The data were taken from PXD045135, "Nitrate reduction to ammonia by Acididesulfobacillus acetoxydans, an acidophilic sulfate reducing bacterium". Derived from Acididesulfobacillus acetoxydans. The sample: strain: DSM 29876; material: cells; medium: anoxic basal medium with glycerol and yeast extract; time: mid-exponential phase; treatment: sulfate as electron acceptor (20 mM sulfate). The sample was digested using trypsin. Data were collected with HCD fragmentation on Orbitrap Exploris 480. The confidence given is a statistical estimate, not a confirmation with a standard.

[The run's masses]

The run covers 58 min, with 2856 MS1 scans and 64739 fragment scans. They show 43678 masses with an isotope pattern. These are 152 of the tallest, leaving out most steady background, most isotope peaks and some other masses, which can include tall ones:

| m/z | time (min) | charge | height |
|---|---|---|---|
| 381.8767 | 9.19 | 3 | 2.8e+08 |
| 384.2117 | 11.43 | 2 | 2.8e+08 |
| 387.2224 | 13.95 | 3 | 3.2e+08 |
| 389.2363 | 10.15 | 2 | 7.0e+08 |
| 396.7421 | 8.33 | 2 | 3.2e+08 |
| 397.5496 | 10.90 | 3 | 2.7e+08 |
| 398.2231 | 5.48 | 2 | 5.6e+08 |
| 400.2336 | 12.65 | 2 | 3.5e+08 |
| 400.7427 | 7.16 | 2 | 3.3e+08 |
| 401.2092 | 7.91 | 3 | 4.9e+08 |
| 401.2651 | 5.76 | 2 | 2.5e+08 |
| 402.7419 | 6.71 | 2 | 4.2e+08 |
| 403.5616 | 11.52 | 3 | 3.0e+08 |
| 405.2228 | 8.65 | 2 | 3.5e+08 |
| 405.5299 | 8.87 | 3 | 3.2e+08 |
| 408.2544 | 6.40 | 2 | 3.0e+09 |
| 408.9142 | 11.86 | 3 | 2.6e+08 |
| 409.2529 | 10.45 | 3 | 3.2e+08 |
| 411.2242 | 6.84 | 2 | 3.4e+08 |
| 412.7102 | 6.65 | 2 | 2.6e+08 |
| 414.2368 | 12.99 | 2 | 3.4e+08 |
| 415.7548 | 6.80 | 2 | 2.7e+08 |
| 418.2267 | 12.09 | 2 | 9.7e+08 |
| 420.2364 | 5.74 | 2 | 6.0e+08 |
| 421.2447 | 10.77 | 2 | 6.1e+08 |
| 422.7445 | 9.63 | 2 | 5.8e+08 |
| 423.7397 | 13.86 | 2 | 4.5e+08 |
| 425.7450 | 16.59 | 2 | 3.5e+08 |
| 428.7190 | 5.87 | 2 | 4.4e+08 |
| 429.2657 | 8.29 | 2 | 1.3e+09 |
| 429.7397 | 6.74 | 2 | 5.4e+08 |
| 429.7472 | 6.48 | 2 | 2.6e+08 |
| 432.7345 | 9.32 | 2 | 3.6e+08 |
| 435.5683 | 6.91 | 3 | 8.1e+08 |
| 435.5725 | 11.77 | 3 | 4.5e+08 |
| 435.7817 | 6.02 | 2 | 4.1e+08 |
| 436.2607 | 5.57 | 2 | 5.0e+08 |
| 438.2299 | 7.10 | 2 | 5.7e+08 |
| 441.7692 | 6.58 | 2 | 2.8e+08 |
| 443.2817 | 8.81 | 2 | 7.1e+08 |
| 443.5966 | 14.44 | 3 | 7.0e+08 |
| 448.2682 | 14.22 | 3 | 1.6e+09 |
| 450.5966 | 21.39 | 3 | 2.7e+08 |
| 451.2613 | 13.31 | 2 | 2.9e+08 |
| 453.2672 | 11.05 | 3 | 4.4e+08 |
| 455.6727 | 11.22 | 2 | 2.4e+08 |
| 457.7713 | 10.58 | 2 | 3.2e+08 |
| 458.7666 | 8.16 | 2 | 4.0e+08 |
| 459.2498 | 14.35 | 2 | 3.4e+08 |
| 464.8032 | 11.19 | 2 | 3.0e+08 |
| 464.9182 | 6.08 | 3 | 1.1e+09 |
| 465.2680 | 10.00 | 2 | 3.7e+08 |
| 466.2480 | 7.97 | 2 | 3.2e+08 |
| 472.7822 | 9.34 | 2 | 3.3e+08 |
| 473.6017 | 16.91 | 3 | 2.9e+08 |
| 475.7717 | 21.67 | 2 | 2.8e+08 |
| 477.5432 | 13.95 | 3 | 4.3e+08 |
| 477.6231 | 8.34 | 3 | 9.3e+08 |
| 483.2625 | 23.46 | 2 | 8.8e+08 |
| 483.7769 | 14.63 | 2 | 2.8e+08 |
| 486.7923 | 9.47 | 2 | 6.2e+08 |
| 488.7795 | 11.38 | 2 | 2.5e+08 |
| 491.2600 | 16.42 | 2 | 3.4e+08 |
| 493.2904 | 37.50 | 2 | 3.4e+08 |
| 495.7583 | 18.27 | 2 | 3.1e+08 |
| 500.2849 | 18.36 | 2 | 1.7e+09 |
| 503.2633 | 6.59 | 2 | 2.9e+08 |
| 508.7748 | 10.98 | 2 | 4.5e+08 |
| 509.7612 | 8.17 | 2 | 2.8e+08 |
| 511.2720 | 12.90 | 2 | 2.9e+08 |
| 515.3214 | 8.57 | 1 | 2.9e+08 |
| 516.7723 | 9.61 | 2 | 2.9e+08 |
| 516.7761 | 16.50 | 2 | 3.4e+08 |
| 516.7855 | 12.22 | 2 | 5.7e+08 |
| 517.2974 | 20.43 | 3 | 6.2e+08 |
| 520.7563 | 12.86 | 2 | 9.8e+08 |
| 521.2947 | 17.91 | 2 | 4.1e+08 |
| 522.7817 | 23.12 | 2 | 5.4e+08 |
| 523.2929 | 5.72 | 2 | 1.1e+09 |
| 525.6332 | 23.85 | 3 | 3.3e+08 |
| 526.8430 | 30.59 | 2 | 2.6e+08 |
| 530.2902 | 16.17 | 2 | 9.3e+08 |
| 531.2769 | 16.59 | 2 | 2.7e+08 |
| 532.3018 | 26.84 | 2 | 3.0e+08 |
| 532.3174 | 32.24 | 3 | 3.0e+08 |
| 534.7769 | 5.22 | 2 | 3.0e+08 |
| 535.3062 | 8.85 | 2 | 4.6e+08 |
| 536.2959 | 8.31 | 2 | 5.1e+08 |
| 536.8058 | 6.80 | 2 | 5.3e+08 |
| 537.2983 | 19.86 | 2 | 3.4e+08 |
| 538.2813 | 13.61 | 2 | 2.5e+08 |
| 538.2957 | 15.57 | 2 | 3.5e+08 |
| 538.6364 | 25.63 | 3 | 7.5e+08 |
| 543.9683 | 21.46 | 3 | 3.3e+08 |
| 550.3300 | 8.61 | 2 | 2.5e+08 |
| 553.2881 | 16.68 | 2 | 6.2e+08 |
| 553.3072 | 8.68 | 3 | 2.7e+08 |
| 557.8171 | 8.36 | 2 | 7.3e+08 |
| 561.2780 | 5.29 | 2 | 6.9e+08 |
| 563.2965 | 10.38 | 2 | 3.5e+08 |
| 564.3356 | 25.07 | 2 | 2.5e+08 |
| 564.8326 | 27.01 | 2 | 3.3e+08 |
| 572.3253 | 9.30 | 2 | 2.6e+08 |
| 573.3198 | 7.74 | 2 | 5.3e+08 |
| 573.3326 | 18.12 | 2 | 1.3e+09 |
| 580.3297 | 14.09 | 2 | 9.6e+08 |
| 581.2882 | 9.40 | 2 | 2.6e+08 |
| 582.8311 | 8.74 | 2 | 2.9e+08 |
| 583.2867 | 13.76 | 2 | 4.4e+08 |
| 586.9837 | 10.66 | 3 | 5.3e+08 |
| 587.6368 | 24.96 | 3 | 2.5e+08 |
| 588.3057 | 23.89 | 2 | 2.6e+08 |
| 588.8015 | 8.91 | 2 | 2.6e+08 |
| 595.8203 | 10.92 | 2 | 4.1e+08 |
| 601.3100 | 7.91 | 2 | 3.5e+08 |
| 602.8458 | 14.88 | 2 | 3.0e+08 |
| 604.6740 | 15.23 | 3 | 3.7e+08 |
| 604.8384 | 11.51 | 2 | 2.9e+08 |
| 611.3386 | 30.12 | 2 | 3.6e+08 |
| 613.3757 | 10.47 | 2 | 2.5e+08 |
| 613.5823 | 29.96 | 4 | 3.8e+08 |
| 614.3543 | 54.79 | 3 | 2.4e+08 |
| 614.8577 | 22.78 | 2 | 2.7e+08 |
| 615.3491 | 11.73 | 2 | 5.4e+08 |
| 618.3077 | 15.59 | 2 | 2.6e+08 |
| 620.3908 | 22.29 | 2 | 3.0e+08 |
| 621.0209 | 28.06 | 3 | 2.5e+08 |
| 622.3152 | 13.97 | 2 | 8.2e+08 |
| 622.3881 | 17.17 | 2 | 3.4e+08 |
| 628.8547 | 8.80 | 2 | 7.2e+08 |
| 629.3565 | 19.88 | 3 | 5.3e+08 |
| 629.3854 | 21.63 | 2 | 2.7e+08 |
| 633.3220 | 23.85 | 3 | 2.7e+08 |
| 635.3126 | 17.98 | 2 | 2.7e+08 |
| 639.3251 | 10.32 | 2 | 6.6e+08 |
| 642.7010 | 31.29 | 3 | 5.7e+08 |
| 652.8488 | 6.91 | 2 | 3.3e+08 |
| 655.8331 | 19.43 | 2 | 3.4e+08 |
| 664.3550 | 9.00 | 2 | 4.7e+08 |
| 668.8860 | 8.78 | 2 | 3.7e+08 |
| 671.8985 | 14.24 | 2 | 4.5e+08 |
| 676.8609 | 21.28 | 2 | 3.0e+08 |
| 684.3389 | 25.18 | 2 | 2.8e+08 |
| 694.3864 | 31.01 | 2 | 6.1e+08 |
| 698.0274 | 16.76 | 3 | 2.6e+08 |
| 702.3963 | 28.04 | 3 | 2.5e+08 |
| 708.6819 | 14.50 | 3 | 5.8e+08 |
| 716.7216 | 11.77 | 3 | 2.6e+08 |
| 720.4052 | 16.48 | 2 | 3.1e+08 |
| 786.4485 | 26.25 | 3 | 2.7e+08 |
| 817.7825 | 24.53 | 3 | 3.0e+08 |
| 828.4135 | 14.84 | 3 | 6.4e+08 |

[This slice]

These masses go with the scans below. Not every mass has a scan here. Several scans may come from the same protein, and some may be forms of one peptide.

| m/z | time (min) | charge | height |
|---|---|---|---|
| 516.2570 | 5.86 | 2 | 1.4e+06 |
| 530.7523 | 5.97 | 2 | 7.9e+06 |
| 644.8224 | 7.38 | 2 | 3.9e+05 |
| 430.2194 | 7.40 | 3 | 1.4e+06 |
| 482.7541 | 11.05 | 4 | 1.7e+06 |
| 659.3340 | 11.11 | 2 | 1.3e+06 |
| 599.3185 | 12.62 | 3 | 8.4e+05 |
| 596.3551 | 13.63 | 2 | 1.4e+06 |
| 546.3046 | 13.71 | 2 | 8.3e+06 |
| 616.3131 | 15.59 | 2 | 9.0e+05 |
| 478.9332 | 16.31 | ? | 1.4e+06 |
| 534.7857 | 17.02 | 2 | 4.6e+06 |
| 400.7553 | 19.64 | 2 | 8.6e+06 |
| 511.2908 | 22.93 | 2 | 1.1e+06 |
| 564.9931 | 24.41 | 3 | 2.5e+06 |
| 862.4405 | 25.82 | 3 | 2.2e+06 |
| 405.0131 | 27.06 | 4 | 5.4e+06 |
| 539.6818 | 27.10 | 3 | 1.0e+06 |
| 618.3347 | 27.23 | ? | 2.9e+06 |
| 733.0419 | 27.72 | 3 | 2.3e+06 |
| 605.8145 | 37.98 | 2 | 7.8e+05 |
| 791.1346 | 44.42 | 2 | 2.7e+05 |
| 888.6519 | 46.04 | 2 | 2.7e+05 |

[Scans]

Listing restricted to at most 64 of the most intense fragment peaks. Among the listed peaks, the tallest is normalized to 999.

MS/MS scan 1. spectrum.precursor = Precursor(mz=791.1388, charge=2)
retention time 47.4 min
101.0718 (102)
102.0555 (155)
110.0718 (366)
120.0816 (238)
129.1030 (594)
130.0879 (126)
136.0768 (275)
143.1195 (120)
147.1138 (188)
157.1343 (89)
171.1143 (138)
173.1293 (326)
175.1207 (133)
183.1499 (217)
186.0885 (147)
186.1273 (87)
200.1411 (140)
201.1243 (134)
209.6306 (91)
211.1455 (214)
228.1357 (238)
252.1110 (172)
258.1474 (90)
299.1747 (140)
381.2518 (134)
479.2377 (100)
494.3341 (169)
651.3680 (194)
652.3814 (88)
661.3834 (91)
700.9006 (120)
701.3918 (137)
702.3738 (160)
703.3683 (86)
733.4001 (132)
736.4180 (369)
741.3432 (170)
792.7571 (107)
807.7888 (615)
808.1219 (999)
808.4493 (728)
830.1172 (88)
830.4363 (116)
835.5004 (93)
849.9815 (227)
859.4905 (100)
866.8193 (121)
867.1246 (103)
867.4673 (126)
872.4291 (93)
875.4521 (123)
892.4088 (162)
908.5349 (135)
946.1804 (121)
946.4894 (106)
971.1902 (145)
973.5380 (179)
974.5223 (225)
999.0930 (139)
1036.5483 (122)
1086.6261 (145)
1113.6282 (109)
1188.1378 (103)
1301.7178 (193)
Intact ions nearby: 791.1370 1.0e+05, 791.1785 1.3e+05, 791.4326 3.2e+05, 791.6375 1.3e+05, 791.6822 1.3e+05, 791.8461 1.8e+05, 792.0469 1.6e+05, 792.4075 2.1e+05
Possible sequences: not identified
Part of the spectrum fits: IGLPLPITGSEATFGKDMQNAINLAVSQINAKGGVDGKK/5 at m/z 791.44, with y1 147.1138, b2 171.1143, b4 381.2518, b5 494.3341, y10 973.5380, y11 1086.6261, y13 1301.7178

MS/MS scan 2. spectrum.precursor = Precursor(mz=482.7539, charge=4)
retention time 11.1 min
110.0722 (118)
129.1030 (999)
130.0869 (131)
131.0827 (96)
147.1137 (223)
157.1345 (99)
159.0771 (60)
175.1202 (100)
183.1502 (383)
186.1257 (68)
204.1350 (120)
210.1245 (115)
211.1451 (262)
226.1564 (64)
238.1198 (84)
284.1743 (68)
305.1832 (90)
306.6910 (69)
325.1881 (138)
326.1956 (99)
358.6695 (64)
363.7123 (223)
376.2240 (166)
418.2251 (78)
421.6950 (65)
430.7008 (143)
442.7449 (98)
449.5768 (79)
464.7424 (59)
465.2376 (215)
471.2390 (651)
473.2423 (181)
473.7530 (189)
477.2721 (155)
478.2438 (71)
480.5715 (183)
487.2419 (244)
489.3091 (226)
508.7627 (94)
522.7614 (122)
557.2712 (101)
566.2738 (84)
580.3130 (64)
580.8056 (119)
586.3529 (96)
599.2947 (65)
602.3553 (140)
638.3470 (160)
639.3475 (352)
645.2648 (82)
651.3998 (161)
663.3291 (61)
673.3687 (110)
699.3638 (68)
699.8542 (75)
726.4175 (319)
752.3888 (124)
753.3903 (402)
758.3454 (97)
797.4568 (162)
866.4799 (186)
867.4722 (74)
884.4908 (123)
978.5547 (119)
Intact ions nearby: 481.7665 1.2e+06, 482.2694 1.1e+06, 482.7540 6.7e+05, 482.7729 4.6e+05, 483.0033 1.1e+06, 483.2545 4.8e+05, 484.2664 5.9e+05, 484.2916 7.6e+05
Possible sequences: {"SKNRDDGSLASAGT[Dehydrated]PLATGK": "probable"}
Annotation:
129.1030 → y1-H2O
130.0869 → y1-NH3
147.1137 → y1
186.1257 → y2-H2O
204.1350 → y2
238.1198 → int. GT[Dehydrated]P
305.1832 → y3
326.1956 → y7-H2O++
358.6695 → b6++
363.7123 → y8++
376.2240 → y4
421.6950 → b8-H2O++
430.7008 → b8++
442.7449 → y10++
478.2438 → parent-H2O++++
480.5715 → b15+++
487.2419 → b9++
489.3091 → y5
522.7614 → b10++
557.2712 → b11-H2O++
566.2738 → b11++
586.3529 → y6
726.4175 → y8
797.4568 → y9
866.4799 → y10-H2O
867.4722 → y10-NH3
884.4908 → y10

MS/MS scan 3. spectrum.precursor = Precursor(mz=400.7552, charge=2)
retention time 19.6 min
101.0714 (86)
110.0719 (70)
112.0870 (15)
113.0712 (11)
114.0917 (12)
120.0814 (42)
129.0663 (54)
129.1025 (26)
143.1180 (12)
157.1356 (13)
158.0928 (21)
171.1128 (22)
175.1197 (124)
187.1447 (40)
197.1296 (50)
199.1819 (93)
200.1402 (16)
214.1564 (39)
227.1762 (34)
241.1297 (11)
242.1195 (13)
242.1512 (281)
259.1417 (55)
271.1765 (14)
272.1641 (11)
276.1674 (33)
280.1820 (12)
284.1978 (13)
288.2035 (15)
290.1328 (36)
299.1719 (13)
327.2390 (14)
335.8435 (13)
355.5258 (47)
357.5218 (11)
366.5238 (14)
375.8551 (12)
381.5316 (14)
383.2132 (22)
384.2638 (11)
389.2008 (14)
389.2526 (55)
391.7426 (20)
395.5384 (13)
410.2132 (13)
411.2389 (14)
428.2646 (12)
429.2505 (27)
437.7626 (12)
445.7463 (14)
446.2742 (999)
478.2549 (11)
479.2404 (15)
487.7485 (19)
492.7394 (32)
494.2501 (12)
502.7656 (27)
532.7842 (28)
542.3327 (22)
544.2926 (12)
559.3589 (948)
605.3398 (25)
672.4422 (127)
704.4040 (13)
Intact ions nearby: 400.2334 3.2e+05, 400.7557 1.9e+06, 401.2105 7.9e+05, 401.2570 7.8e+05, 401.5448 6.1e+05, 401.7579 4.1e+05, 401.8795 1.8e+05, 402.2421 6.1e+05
Possible sequences: {"GAILGLTR": "secure"}
Annotation:
101.0714 → a2
112.0870 → Imm-R-NH3
129.0663 → b2
143.1180 → int. LG-CO
158.0928 → y1-NH3
171.1128 → int. LG
175.1197 → y1
199.1819 → int. IL-CO
214.1564 → a3
227.1762 → int. IL
242.1512 → b3
259.1417 → y2-NH3
271.1765 → y5-H2O++
272.1641 → int. GLT
276.1674 → y2
280.1820 → y5++
284.1978 → int. ILG
389.2526 → y3
428.2646 → y4-H2O
429.2505 → y4-NH3
446.2742 → y4
542.3327 → y5-NH3
559.3589 → y5
672.4422 → y6

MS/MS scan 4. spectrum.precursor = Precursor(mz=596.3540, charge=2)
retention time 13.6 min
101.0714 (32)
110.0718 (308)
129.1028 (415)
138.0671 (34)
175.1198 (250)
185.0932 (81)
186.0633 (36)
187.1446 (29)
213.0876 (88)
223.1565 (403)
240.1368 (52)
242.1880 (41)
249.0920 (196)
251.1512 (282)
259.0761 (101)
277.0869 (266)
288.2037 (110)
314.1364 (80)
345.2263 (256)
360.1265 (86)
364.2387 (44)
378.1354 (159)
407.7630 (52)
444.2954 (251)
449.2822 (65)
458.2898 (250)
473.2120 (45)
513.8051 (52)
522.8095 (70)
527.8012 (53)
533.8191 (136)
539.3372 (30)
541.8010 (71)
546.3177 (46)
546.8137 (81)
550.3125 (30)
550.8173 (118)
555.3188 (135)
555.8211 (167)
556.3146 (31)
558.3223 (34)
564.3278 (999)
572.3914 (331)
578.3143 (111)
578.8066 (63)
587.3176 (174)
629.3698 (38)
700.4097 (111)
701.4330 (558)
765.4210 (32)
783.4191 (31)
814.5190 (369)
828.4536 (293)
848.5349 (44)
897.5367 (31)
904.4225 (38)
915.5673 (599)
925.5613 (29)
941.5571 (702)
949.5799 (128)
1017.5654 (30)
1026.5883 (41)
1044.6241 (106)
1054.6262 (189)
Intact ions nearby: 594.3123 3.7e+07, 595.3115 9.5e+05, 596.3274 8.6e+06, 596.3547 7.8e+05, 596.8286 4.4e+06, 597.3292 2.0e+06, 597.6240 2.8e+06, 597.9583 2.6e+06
Possible sequences: {"HILQAANAVVR": "secure"}
Annotation:
101.0714 → Imm-Q
110.0718 → Imm-H
175.1198 → y1
223.1565 → a2
251.1512 → b2
364.2387 → b3
444.2954 → y4
629.3698 → y6
700.4097 → y7
828.4536 → y8
941.5571 → y9
1017.5654 → b10
1054.6262 → y10

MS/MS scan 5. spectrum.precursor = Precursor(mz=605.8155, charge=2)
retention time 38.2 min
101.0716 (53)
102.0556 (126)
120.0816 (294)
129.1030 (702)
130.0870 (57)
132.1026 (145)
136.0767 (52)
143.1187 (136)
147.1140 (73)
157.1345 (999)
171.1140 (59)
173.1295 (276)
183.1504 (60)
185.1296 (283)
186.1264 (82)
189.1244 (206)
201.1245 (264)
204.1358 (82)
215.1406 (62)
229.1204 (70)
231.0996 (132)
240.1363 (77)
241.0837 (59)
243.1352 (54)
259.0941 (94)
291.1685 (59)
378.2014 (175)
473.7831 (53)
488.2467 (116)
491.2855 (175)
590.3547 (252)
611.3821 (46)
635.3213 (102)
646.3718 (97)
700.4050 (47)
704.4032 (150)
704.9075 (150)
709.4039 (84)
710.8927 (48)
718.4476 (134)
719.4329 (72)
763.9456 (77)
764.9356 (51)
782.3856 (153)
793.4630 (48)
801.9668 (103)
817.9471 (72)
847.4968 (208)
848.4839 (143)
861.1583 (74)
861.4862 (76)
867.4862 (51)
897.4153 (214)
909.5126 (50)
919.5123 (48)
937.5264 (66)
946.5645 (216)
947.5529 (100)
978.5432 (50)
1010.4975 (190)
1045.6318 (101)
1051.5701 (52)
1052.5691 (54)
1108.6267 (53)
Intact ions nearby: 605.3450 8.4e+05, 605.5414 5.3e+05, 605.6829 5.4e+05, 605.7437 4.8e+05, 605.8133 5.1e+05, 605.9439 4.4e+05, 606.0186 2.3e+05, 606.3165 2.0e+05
Possible sequences: {"SILDFFPESR": "secure"}
Annotation:
102.0556 → Imm-E
120.0816 → Imm-F
173.1295 → a2
201.1245 → b2
488.2467 → y4
635.3213 → y5
782.3856 → y6
897.4153 → y7
1010.4975 → y8
Another precursor seems to contribute: ALEEPLRQIANNAGKEGSVVVEKVLSSGK/5 at m/z 605.34, with y1 147.1140, b2 185.1296, y2 204.1358, y3 291.1685, y4 378.2014, y5 491.2855, y6 590.3547, y7 718.4476, y8 847.4968, y9 946.5645, y10 1045.6318

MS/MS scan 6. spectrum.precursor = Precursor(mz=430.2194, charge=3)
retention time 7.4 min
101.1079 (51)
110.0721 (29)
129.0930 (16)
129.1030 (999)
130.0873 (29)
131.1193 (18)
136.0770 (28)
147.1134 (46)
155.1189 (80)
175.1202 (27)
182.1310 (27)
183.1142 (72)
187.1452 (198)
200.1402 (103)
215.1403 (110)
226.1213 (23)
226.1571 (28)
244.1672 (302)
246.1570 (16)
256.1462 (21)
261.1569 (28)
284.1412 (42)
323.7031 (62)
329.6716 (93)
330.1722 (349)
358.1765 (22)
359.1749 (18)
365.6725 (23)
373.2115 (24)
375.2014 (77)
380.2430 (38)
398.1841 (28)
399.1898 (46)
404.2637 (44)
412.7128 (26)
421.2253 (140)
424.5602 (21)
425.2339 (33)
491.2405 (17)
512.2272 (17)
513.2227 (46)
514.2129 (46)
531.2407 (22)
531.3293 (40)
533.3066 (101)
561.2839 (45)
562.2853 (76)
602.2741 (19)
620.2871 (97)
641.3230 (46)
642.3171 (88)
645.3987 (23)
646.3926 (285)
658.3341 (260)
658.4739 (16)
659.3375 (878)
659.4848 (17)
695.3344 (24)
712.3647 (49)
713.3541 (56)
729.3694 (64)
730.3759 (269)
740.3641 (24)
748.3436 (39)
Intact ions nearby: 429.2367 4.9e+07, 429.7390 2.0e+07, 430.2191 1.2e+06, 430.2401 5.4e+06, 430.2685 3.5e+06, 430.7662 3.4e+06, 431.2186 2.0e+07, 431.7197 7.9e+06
Possible sequences: {"KFHEMATAPEK": "uncertain"}
Annotation:
101.1079 → a1
110.0721 → Imm-H
129.1030 → y1-H2O
130.0873 → y1-NH3
147.1134 → y1
365.6725 → y7-NH3++
373.2115 → y3
729.3694 → y7-H2O

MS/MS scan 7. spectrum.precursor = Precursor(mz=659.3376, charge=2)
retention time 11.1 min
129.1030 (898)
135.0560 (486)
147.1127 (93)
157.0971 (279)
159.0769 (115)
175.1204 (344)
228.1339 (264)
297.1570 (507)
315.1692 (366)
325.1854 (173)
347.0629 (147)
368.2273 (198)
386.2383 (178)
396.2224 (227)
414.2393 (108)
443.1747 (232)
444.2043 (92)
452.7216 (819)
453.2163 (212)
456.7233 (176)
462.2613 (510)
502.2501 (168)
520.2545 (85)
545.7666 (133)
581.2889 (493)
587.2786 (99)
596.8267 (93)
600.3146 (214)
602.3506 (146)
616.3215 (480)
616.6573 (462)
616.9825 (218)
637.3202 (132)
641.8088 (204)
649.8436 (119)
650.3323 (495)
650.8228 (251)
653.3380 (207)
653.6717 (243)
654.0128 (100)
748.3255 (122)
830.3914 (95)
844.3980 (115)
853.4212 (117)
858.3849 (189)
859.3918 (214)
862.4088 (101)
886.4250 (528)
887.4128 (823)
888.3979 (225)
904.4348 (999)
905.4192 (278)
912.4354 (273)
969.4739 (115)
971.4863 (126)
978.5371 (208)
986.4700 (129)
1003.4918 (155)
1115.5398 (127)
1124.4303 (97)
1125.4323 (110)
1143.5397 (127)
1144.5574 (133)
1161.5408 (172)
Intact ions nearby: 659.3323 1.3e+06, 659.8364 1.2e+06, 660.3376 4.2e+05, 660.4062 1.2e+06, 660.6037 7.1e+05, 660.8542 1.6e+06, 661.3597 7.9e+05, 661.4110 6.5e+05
Possible sequences: {"GVASVPTEDRMR": "secure"}
Annotation:
129.1030 → a2
157.0971 → b2
159.0769 → int. AS
175.1204 → y1
228.1339 → b3
297.1570 → b4-H2O
315.1692 → b4
386.2383 → a5
396.2224 → b5-H2O
414.2393 → b5
443.1747 → int. PTED
444.2043 → y7-NH3++
452.7216 → y7++
462.2613 → y3
502.2501 → y8++
545.7666 → y9++
581.2889 → y10++
650.3323 → parent-H2O++
650.8228 → parent-NH3++
886.4250 → y7-H2O
887.4128 → y7-NH3
904.4348 → y7
986.4700 → y8-NH3
1003.4918 → y8
1143.5397 → b11
1144.5574 → y10-NH3

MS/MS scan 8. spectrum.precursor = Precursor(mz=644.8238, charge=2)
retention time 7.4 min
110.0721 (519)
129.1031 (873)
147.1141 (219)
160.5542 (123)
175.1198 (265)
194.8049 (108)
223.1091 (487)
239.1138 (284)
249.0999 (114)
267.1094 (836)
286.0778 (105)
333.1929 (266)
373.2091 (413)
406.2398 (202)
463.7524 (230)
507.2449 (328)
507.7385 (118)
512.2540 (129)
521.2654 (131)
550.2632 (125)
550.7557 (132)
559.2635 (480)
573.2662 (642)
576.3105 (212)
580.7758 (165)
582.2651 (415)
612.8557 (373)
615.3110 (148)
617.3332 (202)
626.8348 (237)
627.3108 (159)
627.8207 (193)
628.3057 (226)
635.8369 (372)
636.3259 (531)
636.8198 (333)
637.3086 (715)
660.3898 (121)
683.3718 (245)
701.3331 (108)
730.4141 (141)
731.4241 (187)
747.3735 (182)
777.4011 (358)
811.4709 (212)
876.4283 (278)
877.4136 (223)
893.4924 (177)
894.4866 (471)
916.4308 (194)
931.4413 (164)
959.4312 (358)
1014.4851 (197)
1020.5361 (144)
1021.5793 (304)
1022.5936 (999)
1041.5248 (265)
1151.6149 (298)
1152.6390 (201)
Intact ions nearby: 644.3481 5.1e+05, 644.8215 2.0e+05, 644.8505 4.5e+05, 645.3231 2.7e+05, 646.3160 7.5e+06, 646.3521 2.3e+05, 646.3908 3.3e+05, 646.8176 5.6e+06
Possible sequences: {"KFHEMATAPEK": "probable"}
Annotation:
110.0721 → Imm-H
129.1031 → y1-H2O
147.1141 → y1
373.2091 → y3
507.2449 → b9++
580.7758 → y10++
747.3735 → y7
876.4283 → y8
916.4308 → b8

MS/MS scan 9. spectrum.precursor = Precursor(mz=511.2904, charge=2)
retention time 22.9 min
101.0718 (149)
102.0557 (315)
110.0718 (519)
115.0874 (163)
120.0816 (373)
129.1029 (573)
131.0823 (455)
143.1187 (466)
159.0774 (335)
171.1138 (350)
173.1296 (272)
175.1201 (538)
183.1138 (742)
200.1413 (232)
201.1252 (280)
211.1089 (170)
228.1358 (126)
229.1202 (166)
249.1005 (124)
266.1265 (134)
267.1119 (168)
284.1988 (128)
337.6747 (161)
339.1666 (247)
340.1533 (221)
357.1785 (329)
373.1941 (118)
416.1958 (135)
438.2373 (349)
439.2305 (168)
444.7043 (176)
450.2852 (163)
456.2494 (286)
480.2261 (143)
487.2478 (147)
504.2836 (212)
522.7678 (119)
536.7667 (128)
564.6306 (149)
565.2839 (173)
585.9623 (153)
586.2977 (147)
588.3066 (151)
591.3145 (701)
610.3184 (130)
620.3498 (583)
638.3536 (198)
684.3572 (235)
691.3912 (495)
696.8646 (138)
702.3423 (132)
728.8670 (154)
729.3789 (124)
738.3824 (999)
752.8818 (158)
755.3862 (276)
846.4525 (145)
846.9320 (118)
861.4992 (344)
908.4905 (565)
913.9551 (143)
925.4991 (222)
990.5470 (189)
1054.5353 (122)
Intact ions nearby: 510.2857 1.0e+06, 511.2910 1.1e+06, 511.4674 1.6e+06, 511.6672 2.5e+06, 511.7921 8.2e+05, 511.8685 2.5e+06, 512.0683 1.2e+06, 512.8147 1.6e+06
Possible sequences: {"IGIFSGSGVGK": "secure"}
Annotation:
120.0816 → Imm-F
129.1029 → y1-H2O
143.1187 → a2
171.1138 → b2
284.1988 → b3
504.2836 → y6
591.3145 → y7
738.3824 → y8
908.4905 → y10
Another precursor seems to contribute: QVEVLSAAGLEHQHEGLASM[Oxidation]FKR/5 at m/z 511.47, with y1 175.1201, b2 228.1358, b3 357.1785, y3 450.2852, b4 456.2494, y5 684.3572, y8 925.4991, y9 1054.5353

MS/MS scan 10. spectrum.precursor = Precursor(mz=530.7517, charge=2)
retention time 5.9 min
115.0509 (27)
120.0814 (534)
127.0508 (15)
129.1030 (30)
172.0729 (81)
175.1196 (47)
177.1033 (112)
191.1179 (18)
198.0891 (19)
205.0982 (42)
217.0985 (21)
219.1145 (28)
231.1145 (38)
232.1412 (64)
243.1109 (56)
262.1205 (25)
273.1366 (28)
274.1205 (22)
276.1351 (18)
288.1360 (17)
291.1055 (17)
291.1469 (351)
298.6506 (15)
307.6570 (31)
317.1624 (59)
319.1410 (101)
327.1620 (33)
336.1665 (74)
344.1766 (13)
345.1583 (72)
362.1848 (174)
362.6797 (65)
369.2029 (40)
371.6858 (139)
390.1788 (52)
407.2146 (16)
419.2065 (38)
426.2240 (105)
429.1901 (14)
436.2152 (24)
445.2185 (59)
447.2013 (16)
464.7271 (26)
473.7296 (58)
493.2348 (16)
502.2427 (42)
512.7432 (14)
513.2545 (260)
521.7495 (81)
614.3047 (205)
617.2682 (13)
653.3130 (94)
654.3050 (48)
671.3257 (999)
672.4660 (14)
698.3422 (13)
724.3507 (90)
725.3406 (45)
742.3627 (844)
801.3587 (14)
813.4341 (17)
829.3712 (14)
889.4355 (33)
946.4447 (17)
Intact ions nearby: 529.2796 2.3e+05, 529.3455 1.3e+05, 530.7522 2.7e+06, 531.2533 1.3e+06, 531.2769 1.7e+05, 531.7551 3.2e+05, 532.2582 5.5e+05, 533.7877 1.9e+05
Possible sequences: {"GGGFAGTSGHGR": "secure"}
Annotation:
115.0509 → b2
120.0814 → Imm-F
172.0729 → b3
175.1196 → y1
177.1033 → int. GF-CO
191.1179 → int. FA-CO
205.0982 → int. GF
219.1145 → int. FA
232.1412 → y2
262.1205 → int. GGF
276.1351 → int. GFA
291.1469 → a4
298.6506 → y6-H2O++
307.6570 → y6++
319.1410 → b4
327.1620 → y7-H2O++
336.1665 → y7++
362.1848 → a5
362.6797 → y8-H2O++
369.2029 → y3
371.6858 → y8++
390.1788 → b5
419.2065 → a6
426.2240 → y4
429.1901 → b6-H2O
436.2152 → y9-H2O++
445.2185 → y9++
447.2013 → b6
464.7271 → y10-H2O++
473.7296 → y10++
493.2348 → y11-H2O++
502.2427 → y11++
513.2545 → y5
521.7495 → parent-H2O++
614.3047 → y6
617.2682 → b8-H2O
653.3130 → y7-H2O
654.3050 → y7-NH3
671.3257 → y7
724.3507 → y8-H2O
725.3406 → y8-NH3
742.3627 → y8
829.3712 → b10
889.4355 → y9
946.4447 → y10

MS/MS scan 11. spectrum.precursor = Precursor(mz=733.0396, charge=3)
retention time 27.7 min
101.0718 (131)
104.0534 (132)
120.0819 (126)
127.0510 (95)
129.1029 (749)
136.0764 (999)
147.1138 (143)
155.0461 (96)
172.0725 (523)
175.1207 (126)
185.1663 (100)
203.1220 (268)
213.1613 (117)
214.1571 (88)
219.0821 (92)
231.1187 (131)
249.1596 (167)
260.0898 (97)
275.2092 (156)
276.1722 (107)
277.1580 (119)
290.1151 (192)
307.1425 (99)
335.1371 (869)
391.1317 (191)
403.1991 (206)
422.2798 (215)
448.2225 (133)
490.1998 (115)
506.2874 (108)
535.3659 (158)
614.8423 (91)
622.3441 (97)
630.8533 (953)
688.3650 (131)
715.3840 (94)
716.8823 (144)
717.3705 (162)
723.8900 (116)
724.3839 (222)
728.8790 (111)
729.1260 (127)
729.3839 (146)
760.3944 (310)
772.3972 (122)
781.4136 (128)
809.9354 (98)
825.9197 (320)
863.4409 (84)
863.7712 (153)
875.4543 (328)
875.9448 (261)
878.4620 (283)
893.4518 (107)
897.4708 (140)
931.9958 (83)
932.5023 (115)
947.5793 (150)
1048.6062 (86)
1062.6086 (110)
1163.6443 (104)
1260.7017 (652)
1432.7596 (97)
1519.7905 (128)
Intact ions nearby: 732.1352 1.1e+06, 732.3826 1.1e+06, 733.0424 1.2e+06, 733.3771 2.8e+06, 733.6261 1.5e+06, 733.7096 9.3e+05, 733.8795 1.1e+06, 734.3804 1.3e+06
Possible sequences: {"GNYIVMSGDPTDNNALLFKK": "secure"}
Annotation:
104.0534 → Imm-M
120.0819 → Imm-F
129.1029 → y1-H2O
136.0764 → Imm-Y
147.1138 → y1
155.0461 → b2-NH3
172.0725 → b2
185.1663 → int. IV-CO
203.1220 → int. VM-CO
213.1613 → int. IV
219.0821 → int. MS
231.1187 → int. VM
249.1596 → int. YI-CO
260.0898 → int. SGD
275.2092 → y2
276.1722 → int. FK
277.1580 → int. YI
307.1425 → a3
335.1371 → b3
391.1317 → int. MSGD
422.2798 → y3
448.2225 → b4
535.3659 → y4
622.3441 → y11-NH3++
630.8533 → y11++
688.3650 → y12++
716.8823 → y13++
760.3944 → y14++
825.9197 → y15++
875.4543 → y16++
931.9958 → y17++
932.5023 → y17++ isotope
947.5793 → y8
1062.6086 → y9
1163.6443 → y10
1260.7017 → y11
1432.7596 → y13
1519.7905 → y14

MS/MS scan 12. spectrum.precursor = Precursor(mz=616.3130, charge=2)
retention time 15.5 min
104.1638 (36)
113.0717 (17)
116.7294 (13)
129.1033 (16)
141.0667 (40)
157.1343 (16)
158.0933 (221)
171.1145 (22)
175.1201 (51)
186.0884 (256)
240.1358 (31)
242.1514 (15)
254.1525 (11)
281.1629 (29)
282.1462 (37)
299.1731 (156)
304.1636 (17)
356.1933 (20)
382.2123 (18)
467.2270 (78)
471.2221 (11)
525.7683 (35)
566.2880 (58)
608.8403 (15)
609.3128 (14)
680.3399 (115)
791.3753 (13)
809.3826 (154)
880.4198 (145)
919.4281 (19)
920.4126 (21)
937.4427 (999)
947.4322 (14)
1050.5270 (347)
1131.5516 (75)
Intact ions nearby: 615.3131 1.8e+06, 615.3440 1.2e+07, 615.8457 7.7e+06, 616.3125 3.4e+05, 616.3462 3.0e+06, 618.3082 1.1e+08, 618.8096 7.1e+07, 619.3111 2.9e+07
Possible sequences: {"VVSGM[Oxidation]KFYER": "outside chance"}
Annotation:
158.0933 → y1-NH3
175.1201 → y1
304.1636 → y2
467.2270 → y3

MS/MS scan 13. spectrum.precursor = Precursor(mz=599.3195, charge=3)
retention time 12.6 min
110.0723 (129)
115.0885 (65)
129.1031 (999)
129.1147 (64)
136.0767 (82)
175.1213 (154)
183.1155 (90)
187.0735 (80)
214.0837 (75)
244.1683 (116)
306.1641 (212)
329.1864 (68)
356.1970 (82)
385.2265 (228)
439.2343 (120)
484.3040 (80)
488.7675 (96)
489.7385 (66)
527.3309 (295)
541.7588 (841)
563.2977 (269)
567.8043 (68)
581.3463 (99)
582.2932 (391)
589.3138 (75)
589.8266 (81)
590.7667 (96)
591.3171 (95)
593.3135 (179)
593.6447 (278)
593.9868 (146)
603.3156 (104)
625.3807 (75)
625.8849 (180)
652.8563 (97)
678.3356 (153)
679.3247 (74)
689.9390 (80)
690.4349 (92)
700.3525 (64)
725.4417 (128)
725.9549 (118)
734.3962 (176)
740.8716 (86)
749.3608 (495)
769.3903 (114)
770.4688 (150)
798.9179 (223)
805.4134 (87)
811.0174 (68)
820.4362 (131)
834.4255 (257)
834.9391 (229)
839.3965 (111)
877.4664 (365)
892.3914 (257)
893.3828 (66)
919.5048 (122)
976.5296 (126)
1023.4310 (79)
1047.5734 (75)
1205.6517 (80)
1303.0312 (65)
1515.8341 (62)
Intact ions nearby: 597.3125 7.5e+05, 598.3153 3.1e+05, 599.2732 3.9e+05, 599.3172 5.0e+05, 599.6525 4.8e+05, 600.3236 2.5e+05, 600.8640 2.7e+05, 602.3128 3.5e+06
Possible sequences: {"KAEYVASAVKADQYPR": "secure"}
Annotation:
129.1147 → Imm-R
136.0767 → Imm-Y
175.1213 → y1
183.1155 → b2-NH3
329.1864 → b3
439.2343 → y7++
488.7675 → y8++
563.2977 → y4
567.8043 → y10++
591.3171 → b5
593.3135 → parent-H2O+++
593.6447 → parent-NH3+++
603.3156 → y11++
652.8563 → y12++
678.3356 → y5
734.3962 → y13++
749.3608 → y6
798.9179 → y14++
820.4362 → b8
834.4255 → y15++
877.4664 → y7
919.5048 → b9
976.5296 → y8
1047.5734 → b10
1205.6517 → y11

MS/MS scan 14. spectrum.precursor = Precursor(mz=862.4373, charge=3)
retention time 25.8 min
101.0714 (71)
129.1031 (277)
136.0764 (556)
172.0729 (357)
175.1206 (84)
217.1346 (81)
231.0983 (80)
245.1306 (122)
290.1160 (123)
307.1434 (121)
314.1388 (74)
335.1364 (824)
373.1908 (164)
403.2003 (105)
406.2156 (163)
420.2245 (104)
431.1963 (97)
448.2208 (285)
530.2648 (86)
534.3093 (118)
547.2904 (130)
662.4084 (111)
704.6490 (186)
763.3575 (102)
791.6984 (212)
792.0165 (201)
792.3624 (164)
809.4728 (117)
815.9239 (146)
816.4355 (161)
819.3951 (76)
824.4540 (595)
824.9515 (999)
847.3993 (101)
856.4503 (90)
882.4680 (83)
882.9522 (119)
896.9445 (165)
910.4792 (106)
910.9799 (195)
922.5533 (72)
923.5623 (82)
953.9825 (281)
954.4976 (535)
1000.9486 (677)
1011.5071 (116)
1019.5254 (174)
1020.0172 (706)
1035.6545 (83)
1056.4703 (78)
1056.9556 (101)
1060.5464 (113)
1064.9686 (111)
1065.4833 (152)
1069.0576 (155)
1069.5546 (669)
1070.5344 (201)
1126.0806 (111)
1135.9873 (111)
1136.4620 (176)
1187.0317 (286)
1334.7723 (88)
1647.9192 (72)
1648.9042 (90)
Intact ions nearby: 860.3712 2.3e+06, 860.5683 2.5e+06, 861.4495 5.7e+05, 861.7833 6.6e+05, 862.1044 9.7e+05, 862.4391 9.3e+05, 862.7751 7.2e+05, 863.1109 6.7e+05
Possible sequences: {"GNYIVMSGDPTDN[Deamidated]NALLFKKGAMK": "outside chance", "GNYIVMSGDPTDNN[Deamidated]ALLFKKGAMK": "outside chance"}
Localization is not certain.
Annotation for the first candidate:
129.1031 → y1-H2O
136.0764 → Imm-Y
172.0729 → b2
307.1434 → a3
314.1388 → int. DPT
335.1364 → b3
406.2156 → y4
431.1963 → b4-NH3
448.2208 → b4
530.2648 → b5-NH3
534.3093 → y5
547.2904 → b5
662.4084 → y6
809.4728 → y7
815.9239 → y15-H2O++
816.4355 → y15-NH3++
824.9515 → y15++
856.4503 → parent-H2O+++
882.4680 → y16++
910.9799 → y17++
922.5533 → y8
923.5623 → y8 isotope
954.4976 → y18++
1011.5071 → y19-NH3++
1020.0172 → y19++
1035.6545 → y9
1060.5464 → y20-H2O++
1069.5546 → y20++
1126.0806 → y21++
1648.9042 → y15

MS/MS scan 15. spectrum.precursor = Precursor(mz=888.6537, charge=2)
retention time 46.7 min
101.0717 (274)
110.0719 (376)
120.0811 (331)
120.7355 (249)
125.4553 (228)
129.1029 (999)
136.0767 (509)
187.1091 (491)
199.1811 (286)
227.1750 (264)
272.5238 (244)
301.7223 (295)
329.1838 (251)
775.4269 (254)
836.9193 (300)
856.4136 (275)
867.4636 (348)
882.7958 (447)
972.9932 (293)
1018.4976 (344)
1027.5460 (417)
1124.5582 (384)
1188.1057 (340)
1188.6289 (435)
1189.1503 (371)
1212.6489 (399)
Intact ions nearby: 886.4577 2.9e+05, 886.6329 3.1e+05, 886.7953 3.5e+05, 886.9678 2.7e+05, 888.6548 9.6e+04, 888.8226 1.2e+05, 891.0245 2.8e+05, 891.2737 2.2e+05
Possible sequences: unknown

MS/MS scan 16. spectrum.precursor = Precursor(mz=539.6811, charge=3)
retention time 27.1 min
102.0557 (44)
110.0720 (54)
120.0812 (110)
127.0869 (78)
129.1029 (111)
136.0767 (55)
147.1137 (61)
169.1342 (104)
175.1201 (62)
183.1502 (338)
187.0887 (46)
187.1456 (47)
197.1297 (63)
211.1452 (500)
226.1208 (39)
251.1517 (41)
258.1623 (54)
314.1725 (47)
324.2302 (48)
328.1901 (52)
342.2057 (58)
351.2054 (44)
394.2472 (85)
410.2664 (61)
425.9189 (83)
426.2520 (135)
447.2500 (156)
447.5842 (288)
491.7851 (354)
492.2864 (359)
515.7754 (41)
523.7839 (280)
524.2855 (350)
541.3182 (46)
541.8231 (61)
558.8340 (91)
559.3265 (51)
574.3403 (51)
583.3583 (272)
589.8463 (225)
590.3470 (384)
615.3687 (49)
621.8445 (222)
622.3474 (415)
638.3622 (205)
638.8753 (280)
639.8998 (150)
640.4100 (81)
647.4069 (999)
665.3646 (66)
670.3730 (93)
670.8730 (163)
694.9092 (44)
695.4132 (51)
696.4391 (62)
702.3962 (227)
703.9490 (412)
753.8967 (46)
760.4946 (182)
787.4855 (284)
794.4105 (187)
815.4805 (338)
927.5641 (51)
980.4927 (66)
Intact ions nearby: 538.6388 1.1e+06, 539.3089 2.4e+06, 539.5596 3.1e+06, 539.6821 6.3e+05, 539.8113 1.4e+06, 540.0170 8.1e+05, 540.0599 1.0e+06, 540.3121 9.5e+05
Possible sequences: {"PLIPLRPLLEATRK": "probable"}
Annotation:
102.0557 → Imm-E
129.1029 → y1-H2O
147.1137 → y1
183.1502 → a2
211.1452 → b2
314.1725 → int. LEA
324.2302 → b3
647.4069 → y11++
703.9490 → y12++
760.4946 → y13++
927.5641 → y8
Another precursor seems to contribute: VWESNIFGK/2 at m/z 540.28, with y3 351.2054, y6 665.3646, y7 794.4105, y8 980.4927

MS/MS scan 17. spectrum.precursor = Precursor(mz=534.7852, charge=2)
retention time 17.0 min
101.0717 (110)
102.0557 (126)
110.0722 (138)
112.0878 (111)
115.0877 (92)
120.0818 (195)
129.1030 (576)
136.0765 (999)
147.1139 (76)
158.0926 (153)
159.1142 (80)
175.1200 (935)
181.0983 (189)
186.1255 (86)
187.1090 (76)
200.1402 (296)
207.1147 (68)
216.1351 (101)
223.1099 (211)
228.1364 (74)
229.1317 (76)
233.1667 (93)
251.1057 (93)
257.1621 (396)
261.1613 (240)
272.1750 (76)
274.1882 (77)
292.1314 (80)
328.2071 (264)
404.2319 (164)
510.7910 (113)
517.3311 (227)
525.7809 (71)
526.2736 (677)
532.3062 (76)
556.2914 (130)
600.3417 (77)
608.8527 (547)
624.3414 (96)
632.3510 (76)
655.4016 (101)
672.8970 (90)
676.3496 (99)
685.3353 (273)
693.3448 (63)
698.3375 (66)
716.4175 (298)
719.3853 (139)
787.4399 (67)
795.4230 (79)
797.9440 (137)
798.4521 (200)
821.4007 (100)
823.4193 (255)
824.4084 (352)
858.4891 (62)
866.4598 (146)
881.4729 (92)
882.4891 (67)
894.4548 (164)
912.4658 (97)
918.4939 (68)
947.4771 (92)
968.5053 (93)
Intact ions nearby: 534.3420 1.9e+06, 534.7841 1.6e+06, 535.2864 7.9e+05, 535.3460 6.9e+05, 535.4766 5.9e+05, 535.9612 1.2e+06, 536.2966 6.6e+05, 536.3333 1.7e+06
Possible sequences: {"NIREYFAR": "secure"}
Annotation:
102.0557 → Imm-E
112.0878 → Imm-R-NH3
120.0818 → Imm-F
136.0765 → Imm-Y
158.0926 → y1-NH3
175.1200 → y1
200.1402 → a2
228.1364 → b2
229.1317 → y2-NH3
525.7809 → parent-H2O++
526.2736 → parent-NH3++
556.2914 → y4
676.3496 → b5
685.3353 → y5
795.4230 → a6
823.4193 → b6
824.4084 → y6-NH3
866.4598 → a7
894.4548 → b7

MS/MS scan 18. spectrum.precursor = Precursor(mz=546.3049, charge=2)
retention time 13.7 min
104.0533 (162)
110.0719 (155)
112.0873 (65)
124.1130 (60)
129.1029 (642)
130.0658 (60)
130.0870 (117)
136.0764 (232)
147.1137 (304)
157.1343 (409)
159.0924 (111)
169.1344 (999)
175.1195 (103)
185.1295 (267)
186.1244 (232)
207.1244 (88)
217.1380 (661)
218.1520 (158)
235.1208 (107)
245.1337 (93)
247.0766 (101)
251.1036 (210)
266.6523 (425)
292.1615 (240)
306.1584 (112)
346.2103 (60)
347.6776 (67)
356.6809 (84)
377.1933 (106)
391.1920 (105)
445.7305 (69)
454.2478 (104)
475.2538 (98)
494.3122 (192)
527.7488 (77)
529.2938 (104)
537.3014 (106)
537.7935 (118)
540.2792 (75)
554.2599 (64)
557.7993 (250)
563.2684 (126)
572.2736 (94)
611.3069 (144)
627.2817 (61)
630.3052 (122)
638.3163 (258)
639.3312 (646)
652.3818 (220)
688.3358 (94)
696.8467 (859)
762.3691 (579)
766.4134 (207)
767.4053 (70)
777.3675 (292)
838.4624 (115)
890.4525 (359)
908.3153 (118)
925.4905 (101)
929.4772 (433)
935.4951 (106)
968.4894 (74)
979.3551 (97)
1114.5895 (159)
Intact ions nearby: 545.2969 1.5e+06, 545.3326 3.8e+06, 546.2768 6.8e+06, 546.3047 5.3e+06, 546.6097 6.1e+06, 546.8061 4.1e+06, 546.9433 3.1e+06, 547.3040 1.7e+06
Possible sequences: {"AILFDRNSR": "probable"}
Annotation:
112.0873 → Imm-R-NH3
157.1343 → a2
175.1195 → y1
185.1295 → b2
266.6523 → y4++
445.7305 → y7-NH3++
454.2478 → y7++
537.3014 → parent-H2O++
537.7935 → parent-NH3++
630.3052 → y5-NH3
777.3675 → y6-NH3
890.4525 → y7-NH3
Another precursor seems to contribute: LMDYGKYKYEQAK/3 at m/z 546.28, with y1 147.1137, y2 218.1520, b2 245.1337, y3 346.2103, y4 475.2538, y5 638.3163, y6 766.4134, y7 929.4772, y9 1114.5895

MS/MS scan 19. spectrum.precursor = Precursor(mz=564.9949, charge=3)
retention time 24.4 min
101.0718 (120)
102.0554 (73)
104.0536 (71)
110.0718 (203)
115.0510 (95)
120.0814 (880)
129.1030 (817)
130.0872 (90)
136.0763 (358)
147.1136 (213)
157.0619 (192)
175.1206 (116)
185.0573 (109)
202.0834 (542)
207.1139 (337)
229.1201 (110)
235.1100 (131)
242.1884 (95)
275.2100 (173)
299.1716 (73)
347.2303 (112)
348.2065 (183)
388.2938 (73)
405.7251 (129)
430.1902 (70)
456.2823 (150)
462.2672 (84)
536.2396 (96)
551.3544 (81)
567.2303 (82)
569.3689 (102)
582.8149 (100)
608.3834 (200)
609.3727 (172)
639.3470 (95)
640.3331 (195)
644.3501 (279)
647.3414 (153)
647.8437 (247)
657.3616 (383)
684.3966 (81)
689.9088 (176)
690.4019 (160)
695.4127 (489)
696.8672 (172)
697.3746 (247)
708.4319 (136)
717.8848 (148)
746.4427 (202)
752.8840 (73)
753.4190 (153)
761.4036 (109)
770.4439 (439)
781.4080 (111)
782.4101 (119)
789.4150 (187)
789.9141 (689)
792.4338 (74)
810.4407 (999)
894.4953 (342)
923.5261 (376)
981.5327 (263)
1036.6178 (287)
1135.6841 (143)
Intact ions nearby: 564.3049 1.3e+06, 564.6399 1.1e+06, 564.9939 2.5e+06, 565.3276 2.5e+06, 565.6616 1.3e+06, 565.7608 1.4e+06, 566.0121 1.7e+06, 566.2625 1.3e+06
Possible sequences: {"SNLDKVLIDSGYLKK": "secure"}
Annotation:
129.1030 → y1-H2O
130.0872 → y1-NH3
136.0763 → Imm-Y
147.1136 → y1
185.0573 → b2-NH3
202.0834 → b2
229.1201 → int. LD
242.1884 → int. LK
275.2100 → y2
348.2065 → y6++
388.2938 → y3
405.7251 → y7++
430.1902 → b4
456.2823 → int. LDKV
462.2672 → y8++
551.3544 → y4
608.3834 → y5
639.3470 → b6-H2O
640.3331 → b6-NH3
657.3616 → b6
689.9088 → y12++
695.4127 → y6
746.4427 → y13++
753.4190 → b7-NH3
770.4439 → b7
792.4338 → y7-H2O
810.4407 → y7
923.5261 → y8
981.5327 → b9-NH3
1036.6178 → y9
1135.6841 → y10

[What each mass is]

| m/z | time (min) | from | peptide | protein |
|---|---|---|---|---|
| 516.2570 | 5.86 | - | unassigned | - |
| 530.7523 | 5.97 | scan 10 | GGGFAGTSGHGR | ATP-dependent DNA helicase PcrA (A0A8S0W4G3) |
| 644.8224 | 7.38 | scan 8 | KFHEMATAPEK | Nif-specific regulatory protein (A0A8S0VYX0) |
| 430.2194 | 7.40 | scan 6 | KFHEMATAPEK (uncertain) | Nif-specific regulatory protein (A0A8S0VYX0), if the peptide is right |
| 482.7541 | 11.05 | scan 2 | SKNRDDGSLASAGT[Dehydrated]PLATGK | ATP-dependent DNA helicase PcrA (A0A8S0W4G3) |
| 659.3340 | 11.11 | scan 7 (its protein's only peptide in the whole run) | GVASVPTEDRMR | 4-hydroxybutyryl-CoA dehydratase/vinylacetyl-CoA-Delta-isomerase (A0A8S0WVH0) (rests on one peptide) |
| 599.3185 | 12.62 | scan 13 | KAEYVASAVKADQYPR | engB |
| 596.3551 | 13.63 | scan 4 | HILQAANAVVR | ATP-dependent DNA helicase PcrA (A0A8S0W4G3) |
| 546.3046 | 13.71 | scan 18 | AILFDRNSR | glpK |
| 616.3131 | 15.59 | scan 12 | VVSGM[Oxidation]KFYER (only a guess) | ATP-dependent DNA helicase PcrA (A0A8S0W4G3), if the peptide is right |
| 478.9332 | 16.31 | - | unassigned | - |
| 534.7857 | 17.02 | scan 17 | NIREYFAR | Fructose-bisphosphate aldolase (A0A8S0XW20) |
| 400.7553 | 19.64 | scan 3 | GAILGLTR | glpK |
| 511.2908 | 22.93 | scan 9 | IGIFSGSGVGK | Flagellum-specific ATP synthase (A0A8S0Y4I3) |
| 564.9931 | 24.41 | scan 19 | SNLDKVLIDSGYLKK | D-xylose-binding periplasmic protein (A0A8S0XCH0) |
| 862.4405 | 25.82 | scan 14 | GNYIVMSGDPTDN[Deamidated]NALLFKKGAMK (only a guess) | D-xylose-binding periplasmic protein (A0A8S0XCH0), if the peptide is right |
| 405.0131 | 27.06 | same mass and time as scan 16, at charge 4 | PLIPLRPLLEATRK | Fructose-bisphosphate aldolase (A0A8S0XW20) |
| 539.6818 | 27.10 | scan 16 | PLIPLRPLLEATRK | Fructose-bisphosphate aldolase (A0A8S0XW20) |
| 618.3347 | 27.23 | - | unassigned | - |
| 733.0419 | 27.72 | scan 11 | GNYIVMSGDPTDNNALLFKK | D-xylose-binding periplasmic protein (A0A8S0XCH0) |
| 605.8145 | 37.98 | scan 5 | SILDFFPESR | RNA polymerase sigma factor 54 interaction domain protein (A0A8S0X436) |
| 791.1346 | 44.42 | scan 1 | unassigned | - |
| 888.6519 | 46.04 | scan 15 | unassigned | - |

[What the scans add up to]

- Scans 2, 4 and 10: 3 peptides of ATP-dependent DNA helicase PcrA (DEACI_2843, A0A8S0W4G3). These scans cover residues 286-296 and 752-783 of its 836 residues. Scan 12 may belong here too.
- Scans 3 and 18: 2 peptides of Glycerol kinase (glpK, A0A8S0WKX7). These scans cover residues 18-26 and 361-368 of its 501 residues.
- Scans 11 and 19: 2 peptides of D-xylose-binding periplasmic protein (DEACI_2805, A0A8S0XCH0). These scans cover residues 166-185 and 332-346 of its 352 residues. Scan 14 may belong here too.
- Scans 16 and 17: 2 peptides of Fructose-bisphosphate aldolase (DEACI_0070, A0A8S0XW20). These scans cover residues 2-15 and 283-290 of its 396 residues.